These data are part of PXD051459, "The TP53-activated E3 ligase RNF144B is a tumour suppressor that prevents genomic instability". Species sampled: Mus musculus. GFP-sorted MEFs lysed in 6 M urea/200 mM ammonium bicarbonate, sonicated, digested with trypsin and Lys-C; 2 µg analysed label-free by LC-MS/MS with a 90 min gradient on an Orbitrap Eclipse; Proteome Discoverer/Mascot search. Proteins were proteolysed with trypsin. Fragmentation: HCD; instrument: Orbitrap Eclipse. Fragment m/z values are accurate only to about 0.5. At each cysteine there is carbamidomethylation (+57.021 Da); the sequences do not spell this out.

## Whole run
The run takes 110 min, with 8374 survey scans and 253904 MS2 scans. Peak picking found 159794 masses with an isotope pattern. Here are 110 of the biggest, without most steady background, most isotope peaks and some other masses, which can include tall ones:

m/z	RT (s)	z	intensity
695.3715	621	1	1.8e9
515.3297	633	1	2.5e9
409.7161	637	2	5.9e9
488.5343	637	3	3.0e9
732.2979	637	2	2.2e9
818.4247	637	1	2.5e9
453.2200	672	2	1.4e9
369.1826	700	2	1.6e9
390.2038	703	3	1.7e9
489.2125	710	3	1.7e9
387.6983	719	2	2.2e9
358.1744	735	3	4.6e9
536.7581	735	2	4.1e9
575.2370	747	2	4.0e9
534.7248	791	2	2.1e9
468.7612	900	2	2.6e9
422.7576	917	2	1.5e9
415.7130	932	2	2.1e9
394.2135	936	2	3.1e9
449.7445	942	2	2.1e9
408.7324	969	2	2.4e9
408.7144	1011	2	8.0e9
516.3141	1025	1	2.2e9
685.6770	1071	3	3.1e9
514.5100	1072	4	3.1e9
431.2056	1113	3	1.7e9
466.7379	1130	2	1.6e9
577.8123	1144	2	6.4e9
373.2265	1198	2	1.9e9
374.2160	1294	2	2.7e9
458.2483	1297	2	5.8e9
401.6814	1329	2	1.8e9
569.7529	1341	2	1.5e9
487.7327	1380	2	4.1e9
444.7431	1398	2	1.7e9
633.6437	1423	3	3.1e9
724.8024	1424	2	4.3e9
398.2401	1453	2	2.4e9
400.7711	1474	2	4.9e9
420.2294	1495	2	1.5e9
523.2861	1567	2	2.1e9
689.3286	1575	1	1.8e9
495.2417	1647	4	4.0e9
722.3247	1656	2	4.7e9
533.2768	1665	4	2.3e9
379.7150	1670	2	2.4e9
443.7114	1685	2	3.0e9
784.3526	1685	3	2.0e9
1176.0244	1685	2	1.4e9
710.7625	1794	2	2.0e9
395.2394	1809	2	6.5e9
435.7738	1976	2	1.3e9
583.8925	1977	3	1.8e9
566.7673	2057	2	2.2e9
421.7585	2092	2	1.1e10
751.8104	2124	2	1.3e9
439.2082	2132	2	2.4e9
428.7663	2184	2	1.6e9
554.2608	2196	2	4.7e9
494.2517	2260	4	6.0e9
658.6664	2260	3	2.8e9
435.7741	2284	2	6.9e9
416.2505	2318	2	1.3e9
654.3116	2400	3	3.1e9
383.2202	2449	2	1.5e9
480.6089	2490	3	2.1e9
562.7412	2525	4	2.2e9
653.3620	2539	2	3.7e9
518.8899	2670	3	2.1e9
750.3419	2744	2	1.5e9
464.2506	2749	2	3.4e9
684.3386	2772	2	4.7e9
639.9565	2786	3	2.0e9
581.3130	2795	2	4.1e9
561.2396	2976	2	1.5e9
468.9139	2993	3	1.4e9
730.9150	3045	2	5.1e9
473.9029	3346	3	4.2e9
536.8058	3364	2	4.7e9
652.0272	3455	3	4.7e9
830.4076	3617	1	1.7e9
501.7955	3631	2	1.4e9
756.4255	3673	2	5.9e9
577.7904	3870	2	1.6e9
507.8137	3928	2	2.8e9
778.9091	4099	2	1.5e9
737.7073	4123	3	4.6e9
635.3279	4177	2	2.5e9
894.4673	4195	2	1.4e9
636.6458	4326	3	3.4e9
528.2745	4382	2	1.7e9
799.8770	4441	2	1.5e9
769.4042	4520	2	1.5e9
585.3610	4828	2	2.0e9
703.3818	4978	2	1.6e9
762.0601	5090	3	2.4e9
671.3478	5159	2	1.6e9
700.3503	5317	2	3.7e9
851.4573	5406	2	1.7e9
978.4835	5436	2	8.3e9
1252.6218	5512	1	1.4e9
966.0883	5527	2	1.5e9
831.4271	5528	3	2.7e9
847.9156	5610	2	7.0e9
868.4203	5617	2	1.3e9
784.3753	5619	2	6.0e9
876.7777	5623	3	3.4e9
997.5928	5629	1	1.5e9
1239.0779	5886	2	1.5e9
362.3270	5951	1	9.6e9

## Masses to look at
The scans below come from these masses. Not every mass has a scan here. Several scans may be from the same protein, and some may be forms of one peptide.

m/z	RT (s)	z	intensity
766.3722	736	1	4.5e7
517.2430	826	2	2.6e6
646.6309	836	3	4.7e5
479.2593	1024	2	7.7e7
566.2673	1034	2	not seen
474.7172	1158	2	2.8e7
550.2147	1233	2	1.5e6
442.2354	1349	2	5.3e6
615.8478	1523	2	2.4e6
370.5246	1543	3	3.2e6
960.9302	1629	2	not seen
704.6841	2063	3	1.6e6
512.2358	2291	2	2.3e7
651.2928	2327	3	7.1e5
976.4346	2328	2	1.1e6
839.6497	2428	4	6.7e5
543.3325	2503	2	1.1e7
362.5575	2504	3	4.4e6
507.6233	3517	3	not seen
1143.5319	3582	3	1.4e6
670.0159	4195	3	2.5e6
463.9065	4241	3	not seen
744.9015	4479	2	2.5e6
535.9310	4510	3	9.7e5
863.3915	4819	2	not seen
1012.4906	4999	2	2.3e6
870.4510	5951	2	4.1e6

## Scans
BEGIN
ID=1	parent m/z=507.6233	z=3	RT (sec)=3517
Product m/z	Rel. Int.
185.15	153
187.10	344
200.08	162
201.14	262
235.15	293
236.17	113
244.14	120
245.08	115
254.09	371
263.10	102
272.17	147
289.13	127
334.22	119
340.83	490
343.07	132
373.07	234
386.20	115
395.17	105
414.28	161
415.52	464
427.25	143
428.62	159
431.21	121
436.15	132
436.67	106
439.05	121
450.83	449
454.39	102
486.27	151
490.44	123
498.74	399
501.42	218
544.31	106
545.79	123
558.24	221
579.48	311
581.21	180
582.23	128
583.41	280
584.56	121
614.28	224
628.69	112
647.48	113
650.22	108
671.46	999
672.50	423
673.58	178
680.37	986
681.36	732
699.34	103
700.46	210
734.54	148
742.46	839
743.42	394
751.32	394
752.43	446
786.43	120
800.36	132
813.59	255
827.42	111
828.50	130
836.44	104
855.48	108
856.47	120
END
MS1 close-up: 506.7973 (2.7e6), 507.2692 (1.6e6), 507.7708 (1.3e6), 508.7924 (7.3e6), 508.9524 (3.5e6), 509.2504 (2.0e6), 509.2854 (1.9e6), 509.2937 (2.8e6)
What each peak is:
* 395.17 = y3
* 579.48 = y5
* 751.32 = y7
* 414.28 = b4
* 501.42 = b5
* 558.24 = b6
* 671.46 = b7
* 672.50 = b7+i
Peptide: RGLSSGLVTAALYGR
Assignment confidence: 99%
From: Biotinidase (Btd, Q8CIF4)

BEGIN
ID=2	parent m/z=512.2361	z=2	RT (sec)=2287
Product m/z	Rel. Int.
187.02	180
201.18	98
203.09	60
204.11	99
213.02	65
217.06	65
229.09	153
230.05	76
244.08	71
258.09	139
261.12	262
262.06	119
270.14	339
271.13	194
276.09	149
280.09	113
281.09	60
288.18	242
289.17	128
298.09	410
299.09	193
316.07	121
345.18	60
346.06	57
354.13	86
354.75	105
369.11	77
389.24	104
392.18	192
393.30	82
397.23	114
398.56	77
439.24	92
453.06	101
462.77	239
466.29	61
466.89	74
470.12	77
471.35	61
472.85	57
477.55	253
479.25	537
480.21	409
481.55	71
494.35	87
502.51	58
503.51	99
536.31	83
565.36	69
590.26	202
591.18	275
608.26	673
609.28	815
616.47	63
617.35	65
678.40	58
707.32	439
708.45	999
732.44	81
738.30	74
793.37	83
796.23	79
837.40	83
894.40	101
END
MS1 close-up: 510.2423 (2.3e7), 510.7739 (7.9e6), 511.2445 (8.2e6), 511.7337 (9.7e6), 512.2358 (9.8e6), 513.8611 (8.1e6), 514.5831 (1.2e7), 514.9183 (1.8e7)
What each peak is:
* 276.09 = y2
* 389.24 = y3
* 536.31 = y4
* 708.45 = y6
* 354.75 = y6^2
* 837.40 = y7
* 894.40 = y8
* 187.02 = b2
* 316.07 = b3
* 258.09 = y2-18
* 298.09 = b3-18
* 470.12 = b5-18
* 617.35 = b6-18
* 288.18 = a3
* 345.18 = a4
* 503.51 = precursor-18^2
Peptide: EGEGDFLEK
Assignment confidence: 95%
From: Methionine synthase (Mtr, A6H5Y3)

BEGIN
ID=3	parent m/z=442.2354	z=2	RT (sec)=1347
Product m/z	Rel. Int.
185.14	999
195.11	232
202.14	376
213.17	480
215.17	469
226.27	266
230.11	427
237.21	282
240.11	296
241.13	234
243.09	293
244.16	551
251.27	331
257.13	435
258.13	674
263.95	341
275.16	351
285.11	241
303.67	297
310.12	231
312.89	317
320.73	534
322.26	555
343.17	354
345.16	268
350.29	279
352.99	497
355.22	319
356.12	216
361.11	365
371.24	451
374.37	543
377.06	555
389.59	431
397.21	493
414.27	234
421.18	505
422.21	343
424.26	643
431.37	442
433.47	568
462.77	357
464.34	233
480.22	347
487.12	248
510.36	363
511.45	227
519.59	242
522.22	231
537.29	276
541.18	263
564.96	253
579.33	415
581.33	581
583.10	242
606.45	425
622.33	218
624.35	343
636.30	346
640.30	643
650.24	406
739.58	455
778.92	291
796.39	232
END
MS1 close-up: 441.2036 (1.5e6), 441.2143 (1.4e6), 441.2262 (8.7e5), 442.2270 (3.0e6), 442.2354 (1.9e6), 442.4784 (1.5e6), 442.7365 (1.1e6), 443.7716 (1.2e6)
What each peak is:
* 397.21 = y4
* 510.36 = y5
* 581.33 = y6
* 739.58 = y8
* 796.39 = y9
* 202.14 = b3
* 374.37 = b5
* 487.12 = b6
* 624.35 = b7
* 285.11 = b4-18
* 433.47 = precursor-18^2
Peptide: SGGTALHVAA
Assignment confidence: 99%
From: Protein phosphatase 1 regulatory subunit 12A (Ppp1r12a, Q9DBR7)

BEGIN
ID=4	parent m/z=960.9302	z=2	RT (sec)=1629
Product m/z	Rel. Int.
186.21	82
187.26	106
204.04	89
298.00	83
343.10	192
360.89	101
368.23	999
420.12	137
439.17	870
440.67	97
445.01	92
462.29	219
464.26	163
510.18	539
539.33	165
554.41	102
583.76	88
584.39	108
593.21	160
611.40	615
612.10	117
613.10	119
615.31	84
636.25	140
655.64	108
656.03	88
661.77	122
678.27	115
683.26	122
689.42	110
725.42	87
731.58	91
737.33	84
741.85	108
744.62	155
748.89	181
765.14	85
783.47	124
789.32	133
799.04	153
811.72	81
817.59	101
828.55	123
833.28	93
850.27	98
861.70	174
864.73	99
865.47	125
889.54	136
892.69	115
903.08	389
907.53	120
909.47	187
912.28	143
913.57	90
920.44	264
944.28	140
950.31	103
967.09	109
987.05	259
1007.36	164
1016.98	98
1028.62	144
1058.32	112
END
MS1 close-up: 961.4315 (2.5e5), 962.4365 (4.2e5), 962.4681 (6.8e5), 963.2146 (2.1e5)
What each peak is:
* 462.29 = y4
* 678.27 = y6
* 920.44 = y8
* 1007.36 = y9
* 656.03 = y12^2
* 741.85 = y14^2
* 368.23 = b3
* 439.17 = b4
* 510.18 = b5
* 611.40 = b6
* 789.32 = y7-17
* 593.21 = b6-18
Peptide: [-17.0265]-QQQAATSESSNQSETSVR
Assignment confidence: 99%
From: E3 ubiquitin-protein ligase HUWE1 (Huwe1, Q7TMY8)

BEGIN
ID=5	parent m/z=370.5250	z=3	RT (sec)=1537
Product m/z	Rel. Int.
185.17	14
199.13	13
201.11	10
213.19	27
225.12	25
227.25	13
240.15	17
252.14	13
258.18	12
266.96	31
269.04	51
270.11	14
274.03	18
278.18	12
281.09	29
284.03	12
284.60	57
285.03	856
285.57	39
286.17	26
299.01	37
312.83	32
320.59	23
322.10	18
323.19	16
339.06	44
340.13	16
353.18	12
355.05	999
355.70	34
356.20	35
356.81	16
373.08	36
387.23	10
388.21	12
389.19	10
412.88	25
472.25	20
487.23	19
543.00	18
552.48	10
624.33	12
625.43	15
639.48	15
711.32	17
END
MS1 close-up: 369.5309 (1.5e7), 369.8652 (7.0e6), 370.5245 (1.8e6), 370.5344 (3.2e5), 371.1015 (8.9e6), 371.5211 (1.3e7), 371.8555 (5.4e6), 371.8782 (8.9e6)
What each peak is: none
Peptide: not identified

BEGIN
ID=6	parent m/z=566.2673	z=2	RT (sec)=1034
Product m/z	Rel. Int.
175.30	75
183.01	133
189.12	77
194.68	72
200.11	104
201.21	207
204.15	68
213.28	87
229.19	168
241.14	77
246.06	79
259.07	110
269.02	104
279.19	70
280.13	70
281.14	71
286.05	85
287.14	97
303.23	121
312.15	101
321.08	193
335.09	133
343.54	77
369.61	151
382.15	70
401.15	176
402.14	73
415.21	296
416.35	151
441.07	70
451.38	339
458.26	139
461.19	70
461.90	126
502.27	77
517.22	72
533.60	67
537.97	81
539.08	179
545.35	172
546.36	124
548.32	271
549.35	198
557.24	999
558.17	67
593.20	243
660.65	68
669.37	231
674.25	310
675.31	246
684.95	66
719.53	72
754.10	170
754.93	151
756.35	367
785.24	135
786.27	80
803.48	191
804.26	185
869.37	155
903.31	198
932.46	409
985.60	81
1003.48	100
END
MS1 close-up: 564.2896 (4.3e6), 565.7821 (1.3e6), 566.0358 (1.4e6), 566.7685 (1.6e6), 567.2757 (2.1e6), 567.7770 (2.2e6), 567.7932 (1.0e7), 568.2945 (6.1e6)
What each peak is:
* 175.30 = y1
* 303.23 = y2
* 416.35 = y3
* 545.35 = y4
* 674.25 = y5
* 803.48 = y6
* 932.46 = y7
* 1003.48 = y8
* 502.27 = y8^2
* 200.11 = b2
* 458.26 = b4
* 312.15 = b3-17
* 557.24 = precursor-18^2
Peptide: QAEEEELQR
Assignment confidence: 99%
From: Rabenosyn-5 (Rbsn, Q80Y56)

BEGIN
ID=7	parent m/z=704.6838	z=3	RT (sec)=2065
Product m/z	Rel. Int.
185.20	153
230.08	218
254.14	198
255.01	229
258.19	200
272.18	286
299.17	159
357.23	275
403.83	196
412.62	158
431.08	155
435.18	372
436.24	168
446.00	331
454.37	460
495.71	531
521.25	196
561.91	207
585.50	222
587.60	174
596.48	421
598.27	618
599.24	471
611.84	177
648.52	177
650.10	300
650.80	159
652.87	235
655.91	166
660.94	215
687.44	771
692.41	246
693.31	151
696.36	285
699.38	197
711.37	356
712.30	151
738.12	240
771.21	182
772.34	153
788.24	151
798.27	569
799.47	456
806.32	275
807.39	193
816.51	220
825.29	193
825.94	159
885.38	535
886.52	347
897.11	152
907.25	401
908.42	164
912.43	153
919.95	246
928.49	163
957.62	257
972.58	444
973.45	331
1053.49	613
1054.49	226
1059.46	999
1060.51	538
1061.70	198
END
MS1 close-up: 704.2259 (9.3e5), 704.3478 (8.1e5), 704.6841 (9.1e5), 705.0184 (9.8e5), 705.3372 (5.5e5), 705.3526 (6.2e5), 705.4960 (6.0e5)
What each peak is:
* 272.18 = y2
* 435.18 = y3
* 598.27 = y4
* 711.37 = y5
* 798.27 = y6
* 885.38 = y7
* 972.58 = y8
* 1059.46 = y9
* 254.14 = b2
* 521.25 = b5
* 412.62 = b8^2
* 1053.49 = b10
* 454.37 = b9-18^2
* 561.91 = b11-18^2
* 692.41 = b14-18^2
* 712.30 = y5+i
* 886.52 = y7+i
* 973.45 = y8+i
* 1054.49 = b10+i
* 1060.51 = y9+i
Peptide: PRPVAESSTQSSSSIYYPR
Assignment confidence: 99%
From: Paternally-expressed gene 3 protein (Peg3, Q3URU2)

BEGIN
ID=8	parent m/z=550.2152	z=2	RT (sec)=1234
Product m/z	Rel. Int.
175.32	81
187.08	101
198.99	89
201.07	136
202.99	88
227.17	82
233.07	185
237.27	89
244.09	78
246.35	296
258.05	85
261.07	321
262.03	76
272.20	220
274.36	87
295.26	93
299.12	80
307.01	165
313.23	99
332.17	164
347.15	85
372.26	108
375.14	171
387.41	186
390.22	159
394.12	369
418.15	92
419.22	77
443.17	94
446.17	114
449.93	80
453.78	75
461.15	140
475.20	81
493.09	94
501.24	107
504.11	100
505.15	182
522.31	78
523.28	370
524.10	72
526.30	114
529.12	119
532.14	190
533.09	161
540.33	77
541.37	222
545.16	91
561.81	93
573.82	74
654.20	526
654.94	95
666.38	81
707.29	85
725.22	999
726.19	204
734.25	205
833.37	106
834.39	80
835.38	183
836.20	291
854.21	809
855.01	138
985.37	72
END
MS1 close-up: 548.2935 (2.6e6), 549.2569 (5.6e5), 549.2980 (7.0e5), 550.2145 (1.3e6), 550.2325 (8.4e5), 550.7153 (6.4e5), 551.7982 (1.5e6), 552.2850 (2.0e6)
What each peak is:
* 307.01 = y2
* 394.12 = y3
* 523.28 = y4
* 654.20 = y5
* 725.22 = y6
* 854.21 = y7
* 985.37 = y8
* 375.14 = b4
* 446.17 = b5
* 505.15 = y4-18
* 707.29 = y6-18
* 347.15 = a4
* 541.37 = precursor-18^2
* 524.10 = y4+i
* 726.19 = y6+i
Peptide: GGMEAMESCK
Assignment confidence: 99%
From: RNA N(6)-adenosine-methyltransferase METTL16 (Mettl16, Q9CQG2)

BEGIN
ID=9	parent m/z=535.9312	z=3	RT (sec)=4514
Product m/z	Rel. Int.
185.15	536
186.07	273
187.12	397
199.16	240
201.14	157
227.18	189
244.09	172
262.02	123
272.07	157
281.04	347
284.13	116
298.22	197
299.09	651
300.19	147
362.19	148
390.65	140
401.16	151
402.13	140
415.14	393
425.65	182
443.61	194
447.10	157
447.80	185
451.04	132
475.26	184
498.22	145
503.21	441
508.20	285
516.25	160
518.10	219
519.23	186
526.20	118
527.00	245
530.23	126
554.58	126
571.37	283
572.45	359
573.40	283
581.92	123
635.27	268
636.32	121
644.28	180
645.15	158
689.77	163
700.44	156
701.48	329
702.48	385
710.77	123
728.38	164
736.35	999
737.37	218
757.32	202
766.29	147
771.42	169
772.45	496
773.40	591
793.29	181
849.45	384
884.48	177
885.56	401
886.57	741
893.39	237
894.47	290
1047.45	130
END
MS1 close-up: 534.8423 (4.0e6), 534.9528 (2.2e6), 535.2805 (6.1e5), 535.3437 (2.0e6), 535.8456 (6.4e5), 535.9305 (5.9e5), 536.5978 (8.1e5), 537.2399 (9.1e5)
What each peak is:
* 362.19 = y3
* 475.26 = y4
* 635.27 = y5
* 736.35 = y6
* 849.45 = y7
* 425.65 = y7^2
* 710.77 = y12^2
* 187.12 = b2
* 401.16 = b4
* 516.25 = b5
* 644.28 = b6
* 757.32 = b7
* 284.13 = b3-18
* 498.22 = b5-18
* 530.23 = precursor-18^3
* 636.32 = y5+i
* 737.37 = y6+i
Peptide: GEDVDQLITCIQSK
Assignment confidence: 99%
From: Pyridoxal-dependent decarboxylase domain-containing protein 1 (Pdxdc1, Q99K01)

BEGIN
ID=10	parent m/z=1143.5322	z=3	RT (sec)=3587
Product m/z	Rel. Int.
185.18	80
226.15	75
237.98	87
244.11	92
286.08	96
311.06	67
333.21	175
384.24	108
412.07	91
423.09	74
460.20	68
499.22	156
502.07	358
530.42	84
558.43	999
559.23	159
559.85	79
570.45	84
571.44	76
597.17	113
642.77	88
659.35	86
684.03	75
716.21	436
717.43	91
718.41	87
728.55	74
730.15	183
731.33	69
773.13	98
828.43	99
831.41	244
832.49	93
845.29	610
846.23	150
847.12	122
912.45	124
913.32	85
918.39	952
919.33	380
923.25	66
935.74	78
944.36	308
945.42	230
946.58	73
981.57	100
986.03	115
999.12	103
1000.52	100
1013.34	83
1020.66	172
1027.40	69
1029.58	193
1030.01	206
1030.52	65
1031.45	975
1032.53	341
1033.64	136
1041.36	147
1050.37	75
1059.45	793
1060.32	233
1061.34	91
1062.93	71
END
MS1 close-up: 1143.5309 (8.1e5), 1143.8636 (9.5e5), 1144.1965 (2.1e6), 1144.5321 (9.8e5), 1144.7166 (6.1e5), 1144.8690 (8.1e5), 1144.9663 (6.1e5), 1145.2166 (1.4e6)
What each peak is:
* 333.21 = y3
* 558.43 = y5
* 659.35 = y6
* 716.21 = y7
* 831.41 = y8
* 918.39 = y9
* 1031.45 = y10
* 1029.58 = y20^2
* 286.08 = b2
* 502.07 = b4
* 845.29 = b7
* 423.09 = b7^2
* 944.36 = b8
* 1059.45 = b9
* 530.42 = b9^2
* 642.77 = b11^2
* 935.74 = b17^2
* 986.03 = b18^2
* 1050.37 = b19^2
* 1013.34 = y10-18
* 730.15 = b6 or y14^2
* 832.49 = y8+i
* 846.23 = b7+i
* 919.33 = y9+i
* 945.42 = b8+i
* 1032.53 = y10+i
* 1060.32 = b9+i
Peptide: REESPMDVDQPSPSAQDTQSIVISDGTPQGEK
Assignment confidence: 99%
From: E3 ubiquitin-protein ligase HUWE1 (Huwe1, Q7TMY8)

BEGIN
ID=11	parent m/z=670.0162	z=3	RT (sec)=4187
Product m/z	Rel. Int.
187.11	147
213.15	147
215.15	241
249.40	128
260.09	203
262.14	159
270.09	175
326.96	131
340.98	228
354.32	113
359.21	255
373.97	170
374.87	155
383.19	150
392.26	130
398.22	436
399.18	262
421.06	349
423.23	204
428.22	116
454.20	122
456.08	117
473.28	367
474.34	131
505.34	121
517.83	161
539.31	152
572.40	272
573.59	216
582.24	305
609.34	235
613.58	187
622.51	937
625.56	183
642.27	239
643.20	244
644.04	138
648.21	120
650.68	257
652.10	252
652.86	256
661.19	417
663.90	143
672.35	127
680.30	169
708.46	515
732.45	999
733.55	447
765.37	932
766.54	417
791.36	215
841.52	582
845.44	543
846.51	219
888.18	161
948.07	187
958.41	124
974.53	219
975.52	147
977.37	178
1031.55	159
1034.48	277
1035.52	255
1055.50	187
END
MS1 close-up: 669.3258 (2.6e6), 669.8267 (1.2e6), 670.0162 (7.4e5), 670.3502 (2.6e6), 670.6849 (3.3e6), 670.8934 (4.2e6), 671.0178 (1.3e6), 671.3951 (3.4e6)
What each peak is:
* 260.09 = y2
* 359.21 = y3
* 473.28 = y4
* 572.40 = y5
* 732.45 = y6
* 845.44 = y7
* 974.53 = y8
* 1031.55 = y9
* 622.51 = y11^2
* 948.07 = y17^2
* 398.22 = b3
* 609.34 = b5
* 708.46 = b6
* 765.37 = b7
* 383.19 = b7^2
* 1034.48 = b10
* 517.83 = b10^2
* 582.24 = b11^2
* 474.34 = y4+i
* 733.55 = y6+i
* 766.54 = b7+i
* 846.51 = y7+i
* 975.52 = y8+i
Peptide: IFHPNVGPN[+0.9840]GEICVNVLK
Assignment confidence: 95%
From: Ubiquitin-conjugating enzyme E2 S (Ube2s, Q921J4)

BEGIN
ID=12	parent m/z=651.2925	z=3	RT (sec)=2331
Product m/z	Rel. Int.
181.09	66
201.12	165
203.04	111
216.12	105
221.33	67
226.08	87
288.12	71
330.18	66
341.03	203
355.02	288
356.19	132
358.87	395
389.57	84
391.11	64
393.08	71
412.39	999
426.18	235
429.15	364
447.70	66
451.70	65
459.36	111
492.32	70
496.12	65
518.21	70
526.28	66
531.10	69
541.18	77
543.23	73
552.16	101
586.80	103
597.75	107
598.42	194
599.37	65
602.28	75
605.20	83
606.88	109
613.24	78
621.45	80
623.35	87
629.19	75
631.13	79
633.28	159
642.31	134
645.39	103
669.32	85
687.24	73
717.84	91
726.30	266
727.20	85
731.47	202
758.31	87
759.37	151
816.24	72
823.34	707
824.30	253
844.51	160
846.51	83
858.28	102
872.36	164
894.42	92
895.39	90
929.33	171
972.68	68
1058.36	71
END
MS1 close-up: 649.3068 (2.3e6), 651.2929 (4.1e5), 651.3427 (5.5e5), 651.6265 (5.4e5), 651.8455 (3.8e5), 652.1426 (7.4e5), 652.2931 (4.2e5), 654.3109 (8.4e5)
What each peak is:
* 426.18 = y4
* 541.18 = y5
* 669.32 = y7
* 726.30 = y8
* 823.34 = y9
* 412.39 = y9^2
* 894.42 = y10
* 447.70 = y10^2
* 543.23 = b5
* 858.28 = b8
* 929.33 = b9
* 1058.36 = b10
* 642.31 = b13^2
* 846.51 = y18-18^2
* 633.28 = b13-18^2
* 645.39 = precursor-18^3
* 727.20 = y8+i
* 824.30 = y9+i
Peptide: ELGQDGEEAEAPGAGDGPPR
Assignment confidence: 99%
From: Negative elongation factor E (Nelfe, P19426)

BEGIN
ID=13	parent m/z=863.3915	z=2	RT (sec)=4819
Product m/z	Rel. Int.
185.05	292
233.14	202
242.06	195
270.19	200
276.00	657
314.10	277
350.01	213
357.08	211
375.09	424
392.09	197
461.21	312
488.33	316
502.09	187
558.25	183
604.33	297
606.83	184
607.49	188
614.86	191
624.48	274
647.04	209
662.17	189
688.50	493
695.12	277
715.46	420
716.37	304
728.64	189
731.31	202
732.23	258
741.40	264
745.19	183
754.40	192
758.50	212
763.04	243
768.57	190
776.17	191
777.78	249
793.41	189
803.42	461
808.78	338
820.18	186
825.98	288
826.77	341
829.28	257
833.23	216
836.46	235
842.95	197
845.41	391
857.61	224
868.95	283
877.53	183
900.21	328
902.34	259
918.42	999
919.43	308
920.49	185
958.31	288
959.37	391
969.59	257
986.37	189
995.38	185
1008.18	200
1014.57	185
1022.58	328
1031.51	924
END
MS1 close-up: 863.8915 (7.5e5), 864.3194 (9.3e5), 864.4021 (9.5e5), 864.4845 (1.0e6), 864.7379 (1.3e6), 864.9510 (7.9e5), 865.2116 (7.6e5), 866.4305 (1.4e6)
What each peak is:
* 375.09 = y3
* 488.33 = y4
* 688.50 = y6
* 803.42 = y7
* 918.42 = y8
* 1031.51 = y9
* 276.00 = b2
* 461.21 = b4
* 695.12 = b6
* 357.08 = y3-18
* 919.43 = y8+i
Peptide: DCGQSFLDDTVIAER
Assignment confidence: 99%
From: Paternally-expressed gene 3 protein (Peg3, Q3URU2)

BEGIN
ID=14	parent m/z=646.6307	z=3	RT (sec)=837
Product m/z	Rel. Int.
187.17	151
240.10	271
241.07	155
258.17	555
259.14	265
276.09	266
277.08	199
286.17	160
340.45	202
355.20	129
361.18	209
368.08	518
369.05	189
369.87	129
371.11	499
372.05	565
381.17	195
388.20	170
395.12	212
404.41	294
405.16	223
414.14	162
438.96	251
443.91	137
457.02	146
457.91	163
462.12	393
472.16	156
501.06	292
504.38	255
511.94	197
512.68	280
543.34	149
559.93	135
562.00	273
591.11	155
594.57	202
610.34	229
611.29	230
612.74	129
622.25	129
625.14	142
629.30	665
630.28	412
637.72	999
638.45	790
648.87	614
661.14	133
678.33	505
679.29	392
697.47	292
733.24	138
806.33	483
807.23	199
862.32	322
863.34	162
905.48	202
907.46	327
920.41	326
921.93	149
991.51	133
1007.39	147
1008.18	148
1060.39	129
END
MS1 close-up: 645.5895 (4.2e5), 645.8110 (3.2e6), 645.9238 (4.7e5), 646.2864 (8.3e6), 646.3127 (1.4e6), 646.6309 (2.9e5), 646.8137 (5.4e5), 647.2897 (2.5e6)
Relative to scan 4, this peptide measures about 17.02 Da heavier. Shared peaks include that scan's y4, y6, y8 and y9.
What each peak is:
* 361.18 = y3
* 462.12 = y4
* 591.11 = y5
* 678.33 = y6
* 806.33 = y7
* 920.41 = y8
* 1007.39 = y9
* 504.38 = y9^2
* 612.74 = y11^2
* 905.48 = y17^2
* 240.10 = b2-17
* 368.08 = b3-17
* 610.34 = b6-18
* 611.29 = b6-17
* 807.23 = y7+i
Peptide: QQQAATSESSNQSETSVR
Assignment confidence: 99%
From: E3 ubiquitin-protein ligase HUWE1 (Huwe1, Q7TMY8)

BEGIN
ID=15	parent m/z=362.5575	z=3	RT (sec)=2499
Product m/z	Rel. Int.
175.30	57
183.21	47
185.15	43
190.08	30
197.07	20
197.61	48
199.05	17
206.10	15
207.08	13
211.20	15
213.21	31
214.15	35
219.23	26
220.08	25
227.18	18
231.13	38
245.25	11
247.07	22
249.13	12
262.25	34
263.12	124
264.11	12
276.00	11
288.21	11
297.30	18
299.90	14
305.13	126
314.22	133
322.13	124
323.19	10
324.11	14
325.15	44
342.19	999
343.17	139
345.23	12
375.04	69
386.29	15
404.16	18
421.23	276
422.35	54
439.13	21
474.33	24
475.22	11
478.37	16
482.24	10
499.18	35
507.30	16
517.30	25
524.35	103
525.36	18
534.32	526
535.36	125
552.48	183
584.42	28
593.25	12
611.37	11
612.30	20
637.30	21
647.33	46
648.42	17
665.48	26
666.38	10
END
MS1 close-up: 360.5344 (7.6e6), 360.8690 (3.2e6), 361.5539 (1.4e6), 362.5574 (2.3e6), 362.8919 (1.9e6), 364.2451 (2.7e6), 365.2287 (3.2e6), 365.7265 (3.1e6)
What each peak is:
* 322.13 = y2
* 421.23 = y3
* 534.32 = y4
* 214.15 = b2
* 342.19 = b3
* 665.48 = b6
* 305.13 = y2-17
* 517.30 = y4-17
* 197.07 = b2-17
* 325.15 = b3-17
* 314.22 = a3
* 524.35 = a5
* 422.35 = y3+i
* 535.36 = y4+i
* 666.38 = b6+i
Peptide: RGQPLLVFR
Assignment confidence: 99%
From: D-3-phosphoglycerate dehydrogenase (Phgdh, Q61753)

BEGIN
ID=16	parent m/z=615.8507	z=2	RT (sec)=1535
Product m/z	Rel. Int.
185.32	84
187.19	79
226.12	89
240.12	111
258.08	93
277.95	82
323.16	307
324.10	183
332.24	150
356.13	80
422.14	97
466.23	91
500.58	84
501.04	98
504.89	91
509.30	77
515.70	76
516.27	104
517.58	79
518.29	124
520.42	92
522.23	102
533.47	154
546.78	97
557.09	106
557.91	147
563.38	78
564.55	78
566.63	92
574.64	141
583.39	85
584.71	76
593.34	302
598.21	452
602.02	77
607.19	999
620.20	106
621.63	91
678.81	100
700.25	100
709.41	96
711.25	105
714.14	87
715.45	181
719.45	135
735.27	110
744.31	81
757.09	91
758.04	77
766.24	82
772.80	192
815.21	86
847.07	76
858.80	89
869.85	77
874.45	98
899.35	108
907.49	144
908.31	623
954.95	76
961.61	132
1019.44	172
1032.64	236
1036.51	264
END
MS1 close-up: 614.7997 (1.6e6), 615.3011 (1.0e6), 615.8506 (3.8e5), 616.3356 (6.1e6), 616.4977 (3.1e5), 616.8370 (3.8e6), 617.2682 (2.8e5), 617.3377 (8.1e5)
What each peak is:
* 516.27 = y5
* 700.25 = y7
* 715.45 = b7
* 607.19 = precursor-18^2
Peptide: RFVAGALGPTNK
Assignment confidence: 95%
From: Methionine synthase (Mtr, A6H5Y3)

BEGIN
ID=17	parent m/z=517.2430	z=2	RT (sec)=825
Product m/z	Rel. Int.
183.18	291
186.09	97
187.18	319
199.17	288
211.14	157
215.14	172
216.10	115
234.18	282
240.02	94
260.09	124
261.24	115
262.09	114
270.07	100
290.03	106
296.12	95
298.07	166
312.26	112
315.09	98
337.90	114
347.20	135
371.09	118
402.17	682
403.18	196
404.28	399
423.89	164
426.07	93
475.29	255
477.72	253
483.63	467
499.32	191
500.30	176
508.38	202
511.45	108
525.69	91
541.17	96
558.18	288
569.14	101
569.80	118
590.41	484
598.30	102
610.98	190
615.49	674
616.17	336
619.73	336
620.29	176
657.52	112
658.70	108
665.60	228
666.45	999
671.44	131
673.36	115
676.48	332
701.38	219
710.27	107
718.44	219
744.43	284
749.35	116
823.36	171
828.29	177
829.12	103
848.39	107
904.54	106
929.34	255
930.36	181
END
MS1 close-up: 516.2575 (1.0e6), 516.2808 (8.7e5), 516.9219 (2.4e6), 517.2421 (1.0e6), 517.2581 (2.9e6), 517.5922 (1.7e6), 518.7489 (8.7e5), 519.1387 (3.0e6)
What each peak is:
* 347.20 = y3
* 404.28 = y4
* 475.29 = y5
* 590.41 = y6
* 718.44 = y7
* 904.54 = y9
* 187.18 = b2
* 701.38 = y7-17
* 298.07 = b3-18
* 541.17 = b5-18
* 508.38 = precursor-18^2
Peptide: EGEQDAGSLK
Assignment confidence: 99%
From: Zinc finger CCCH domain-containing protein 4 (Zc3h4, Q6ZPZ3)

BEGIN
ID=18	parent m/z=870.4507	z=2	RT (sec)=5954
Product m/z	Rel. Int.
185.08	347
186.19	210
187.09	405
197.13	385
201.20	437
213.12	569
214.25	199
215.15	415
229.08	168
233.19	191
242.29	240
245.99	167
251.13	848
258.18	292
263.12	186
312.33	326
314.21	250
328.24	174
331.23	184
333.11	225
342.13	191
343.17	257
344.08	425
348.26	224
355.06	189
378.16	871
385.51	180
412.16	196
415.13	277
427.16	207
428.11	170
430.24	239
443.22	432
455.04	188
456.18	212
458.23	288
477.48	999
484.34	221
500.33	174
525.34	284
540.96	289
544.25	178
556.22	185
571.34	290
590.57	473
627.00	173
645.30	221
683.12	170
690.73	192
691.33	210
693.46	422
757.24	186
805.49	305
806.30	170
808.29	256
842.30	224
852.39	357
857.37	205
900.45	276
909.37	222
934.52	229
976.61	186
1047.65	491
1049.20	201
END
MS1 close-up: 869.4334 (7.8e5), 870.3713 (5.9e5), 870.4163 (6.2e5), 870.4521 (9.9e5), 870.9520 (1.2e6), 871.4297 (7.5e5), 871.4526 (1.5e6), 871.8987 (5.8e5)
What each peak is:
* 251.13 = y2
* 693.46 = y6
* 215.15 = b2
* 378.16 = b3
* 477.48 = b4
* 590.57 = b5
* 691.33 = b6
* 1047.65 = b9
* 233.19 = y2-18
* 197.13 = b2-18
* 187.09 = a2
* 934.52 = y8 or b8
Peptide: DVYVITDQIPVFVTM
Assignment confidence: 99%
From: Transmembrane glycoprotein NMB (Gpnmb, Q99P91)

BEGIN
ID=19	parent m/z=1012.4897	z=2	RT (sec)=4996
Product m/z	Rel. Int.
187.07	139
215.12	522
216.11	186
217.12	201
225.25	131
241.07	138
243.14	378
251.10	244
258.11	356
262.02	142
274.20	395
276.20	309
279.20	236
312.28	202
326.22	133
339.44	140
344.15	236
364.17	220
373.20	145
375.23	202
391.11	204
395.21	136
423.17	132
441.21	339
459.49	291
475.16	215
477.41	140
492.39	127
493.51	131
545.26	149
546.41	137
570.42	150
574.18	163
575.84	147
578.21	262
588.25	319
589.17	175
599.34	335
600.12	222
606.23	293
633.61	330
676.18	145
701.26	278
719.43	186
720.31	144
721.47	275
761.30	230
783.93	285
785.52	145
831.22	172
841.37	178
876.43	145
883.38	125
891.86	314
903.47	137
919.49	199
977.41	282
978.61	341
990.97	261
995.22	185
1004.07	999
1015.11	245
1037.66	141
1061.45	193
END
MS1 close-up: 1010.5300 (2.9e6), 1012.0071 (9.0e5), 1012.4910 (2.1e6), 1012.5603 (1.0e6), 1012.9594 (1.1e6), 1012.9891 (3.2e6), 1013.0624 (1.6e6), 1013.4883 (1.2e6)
What each peak is:
* 276.20 = y2
* 391.11 = y3
* 761.30 = y6
* 876.43 = y7
* 977.41 = y8
* 891.86 = y15^2
* 243.14 = b2
* 344.15 = b3
* 606.23 = b5
* 719.43 = b6
* 373.20 = y3-18
* 225.25 = b2-18
* 326.22 = b3-18
* 441.21 = b4-18
* 588.25 = b5-18
* 701.26 = b6-18
* 215.12 = a2
* 578.21 = a5
Peptide: ELTDFLQAETDKLEDEK
Assignment confidence: 99%
From: Fos-related antigen 1 (Fosl1, P48755)

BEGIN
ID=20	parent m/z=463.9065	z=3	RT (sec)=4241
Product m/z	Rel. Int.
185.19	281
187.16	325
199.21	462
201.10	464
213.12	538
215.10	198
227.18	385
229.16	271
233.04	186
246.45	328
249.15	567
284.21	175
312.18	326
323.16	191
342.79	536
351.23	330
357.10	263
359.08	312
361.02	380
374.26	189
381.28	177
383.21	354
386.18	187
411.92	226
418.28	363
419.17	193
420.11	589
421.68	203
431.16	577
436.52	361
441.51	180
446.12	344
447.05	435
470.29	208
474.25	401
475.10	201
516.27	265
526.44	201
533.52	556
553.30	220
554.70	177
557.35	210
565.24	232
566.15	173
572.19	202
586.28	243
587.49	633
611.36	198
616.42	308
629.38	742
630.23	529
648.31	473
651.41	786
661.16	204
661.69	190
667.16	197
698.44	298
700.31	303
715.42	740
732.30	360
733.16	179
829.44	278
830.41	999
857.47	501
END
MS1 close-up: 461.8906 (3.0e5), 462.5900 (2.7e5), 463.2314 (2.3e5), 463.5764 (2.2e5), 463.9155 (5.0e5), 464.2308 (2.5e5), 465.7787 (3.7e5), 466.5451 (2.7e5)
What each peak is: none
Peptide: no confident match

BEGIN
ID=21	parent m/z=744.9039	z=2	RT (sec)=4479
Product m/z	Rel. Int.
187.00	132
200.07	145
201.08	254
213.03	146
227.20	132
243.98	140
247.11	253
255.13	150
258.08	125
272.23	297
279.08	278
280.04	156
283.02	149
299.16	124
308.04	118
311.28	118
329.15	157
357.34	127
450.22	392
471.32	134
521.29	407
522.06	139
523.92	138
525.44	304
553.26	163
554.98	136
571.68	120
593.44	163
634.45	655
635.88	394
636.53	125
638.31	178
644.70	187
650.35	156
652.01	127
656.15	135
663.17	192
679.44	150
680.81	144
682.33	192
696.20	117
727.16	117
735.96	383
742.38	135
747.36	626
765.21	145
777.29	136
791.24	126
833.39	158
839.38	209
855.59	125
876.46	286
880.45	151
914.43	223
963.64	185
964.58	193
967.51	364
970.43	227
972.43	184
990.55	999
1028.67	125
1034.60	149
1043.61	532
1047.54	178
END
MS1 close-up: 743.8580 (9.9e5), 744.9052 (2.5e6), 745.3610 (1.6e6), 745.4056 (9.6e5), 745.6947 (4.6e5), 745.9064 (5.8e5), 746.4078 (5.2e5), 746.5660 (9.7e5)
What each peak is:
* 450.22 = y4
* 521.29 = y5
* 634.45 = y6
* 747.36 = y7
* 876.46 = y8
* 990.55 = y9
* 201.08 = b2
* 329.15 = b3
* 742.38 = b7
* 855.59 = b8
* 635.88 = y12-18^2
* 471.32 = a5
* 735.96 = precursor-18^2
Peptide: SLQGLNEILASSTR
Assignment confidence: 99%
From: DnaJ homolog subfamily C member 2 (Dnajc2, P54103)

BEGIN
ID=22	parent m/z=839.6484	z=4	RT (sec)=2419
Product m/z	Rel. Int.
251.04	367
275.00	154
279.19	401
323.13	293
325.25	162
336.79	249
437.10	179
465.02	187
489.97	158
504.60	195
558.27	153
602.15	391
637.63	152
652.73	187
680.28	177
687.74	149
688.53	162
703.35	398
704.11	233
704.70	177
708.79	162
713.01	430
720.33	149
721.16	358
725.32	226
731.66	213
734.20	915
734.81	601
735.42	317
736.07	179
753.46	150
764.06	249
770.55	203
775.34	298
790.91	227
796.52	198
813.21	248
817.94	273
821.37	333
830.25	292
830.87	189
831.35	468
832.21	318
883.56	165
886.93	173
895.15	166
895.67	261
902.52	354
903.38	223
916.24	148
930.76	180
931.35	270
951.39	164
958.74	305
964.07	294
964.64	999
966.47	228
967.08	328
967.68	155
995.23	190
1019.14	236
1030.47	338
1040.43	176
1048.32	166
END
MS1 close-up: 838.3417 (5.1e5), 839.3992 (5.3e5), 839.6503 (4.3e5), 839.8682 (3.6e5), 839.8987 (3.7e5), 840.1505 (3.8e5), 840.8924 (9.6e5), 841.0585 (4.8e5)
What each peak is:
* 275.00 = y2
* 602.15 = y5
* 703.35 = y6
* 831.35 = y7
* 1030.47 = y9
* 967.08 = y18^2
* 279.19 = b2
* 465.02 = b4
* 966.47 = b20^2
* 251.04 = a2
* 902.52 = y8 or b19^2
* 832.21 = y7+i
Peptide: DYGEPGPSSGAGSPYGRPAQPPQAQAQTAQQQK at M+1
Assignment confidence: 90%
From: Fos-related antigen 1 (Fosl1, P48755)

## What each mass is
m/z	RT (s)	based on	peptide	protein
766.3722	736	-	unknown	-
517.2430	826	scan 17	EGEQDAGSLK	Zc3h4
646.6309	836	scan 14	QQQAATSESSNQSETSVR	Huwe1
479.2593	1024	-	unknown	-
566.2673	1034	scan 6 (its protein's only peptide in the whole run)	QAEEEELQR	Rbsn (rests on one peptide)
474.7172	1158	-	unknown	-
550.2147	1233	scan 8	GGMEAMESCK	Mettl16
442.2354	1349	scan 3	SGGTALHVAA	Ppp1r12a
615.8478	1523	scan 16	RFVAGALGPTNK	Mtr
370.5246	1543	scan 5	unknown	-
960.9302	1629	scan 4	[-17.0265]-QQQAATSESSNQSETSVR	Huwe1
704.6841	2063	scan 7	PRPVAESSTQSSSSIYYPR	Peg3
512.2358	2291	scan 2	EGEGDFLEK	Mtr
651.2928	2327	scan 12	ELGQDGEEAEAPGAGDGPPR	Nelfe
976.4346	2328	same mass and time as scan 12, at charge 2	ELGQDGEEAEAPGAGDGPPR	Nelfe
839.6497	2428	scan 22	DYGEPGPSSGAGSPYGRPAQPPQAQAQTAQQQK at M+1	Fosl1
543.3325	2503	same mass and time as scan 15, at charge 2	RGQPLLVFR	Phgdh
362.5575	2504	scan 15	RGQPLLVFR	Phgdh
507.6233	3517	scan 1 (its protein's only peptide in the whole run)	RGLSSGLVTAALYGR	Btd (rests on one peptide)
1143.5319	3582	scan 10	REESPMDVDQPSPSAQDTQSIVISDGTPQGEK	Huwe1
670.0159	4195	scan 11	IFHPNVGPN[+0.9840]GEICVNVLK	Ube2s
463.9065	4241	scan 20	unknown	-
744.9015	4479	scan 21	SLQGLNEILASSTR	Dnajc2
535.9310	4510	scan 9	GEDVDQLITCIQSK	Pdxdc1
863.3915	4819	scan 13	DCGQSFLDDTVIAER	Peg3
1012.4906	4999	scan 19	ELTDFLQAETDKLEDEK	Fosl1
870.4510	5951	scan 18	DVYVITDQIPVFVTM	Gpnmb

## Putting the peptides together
- Scans 2 and 16: 2 peptides of Methionine synthase (Mtr, A6H5Y3). These scans cover residues 127-138 and 464-472 of its 1253 residues.
- Scans 4, 10 and 14: 2 peptides of E3 ubiquitin-protein ligase HUWE1 (Huwe1, Q7TMY8). These scans cover residues 3789-3838 of its 4377 residues.
- Scans 7 and 13: 2 peptides of Paternally-expressed gene 3 protein (Peg3, Q3URU2). These scans cover residues 685-703 and 1321-1335 of its 1571 residues.
- Scans 19 and 22: 2 peptides of Fos-related antigen 1 (Fosl1, P48755). These scans cover residues 4-36 and 128-144 of its 273 residues.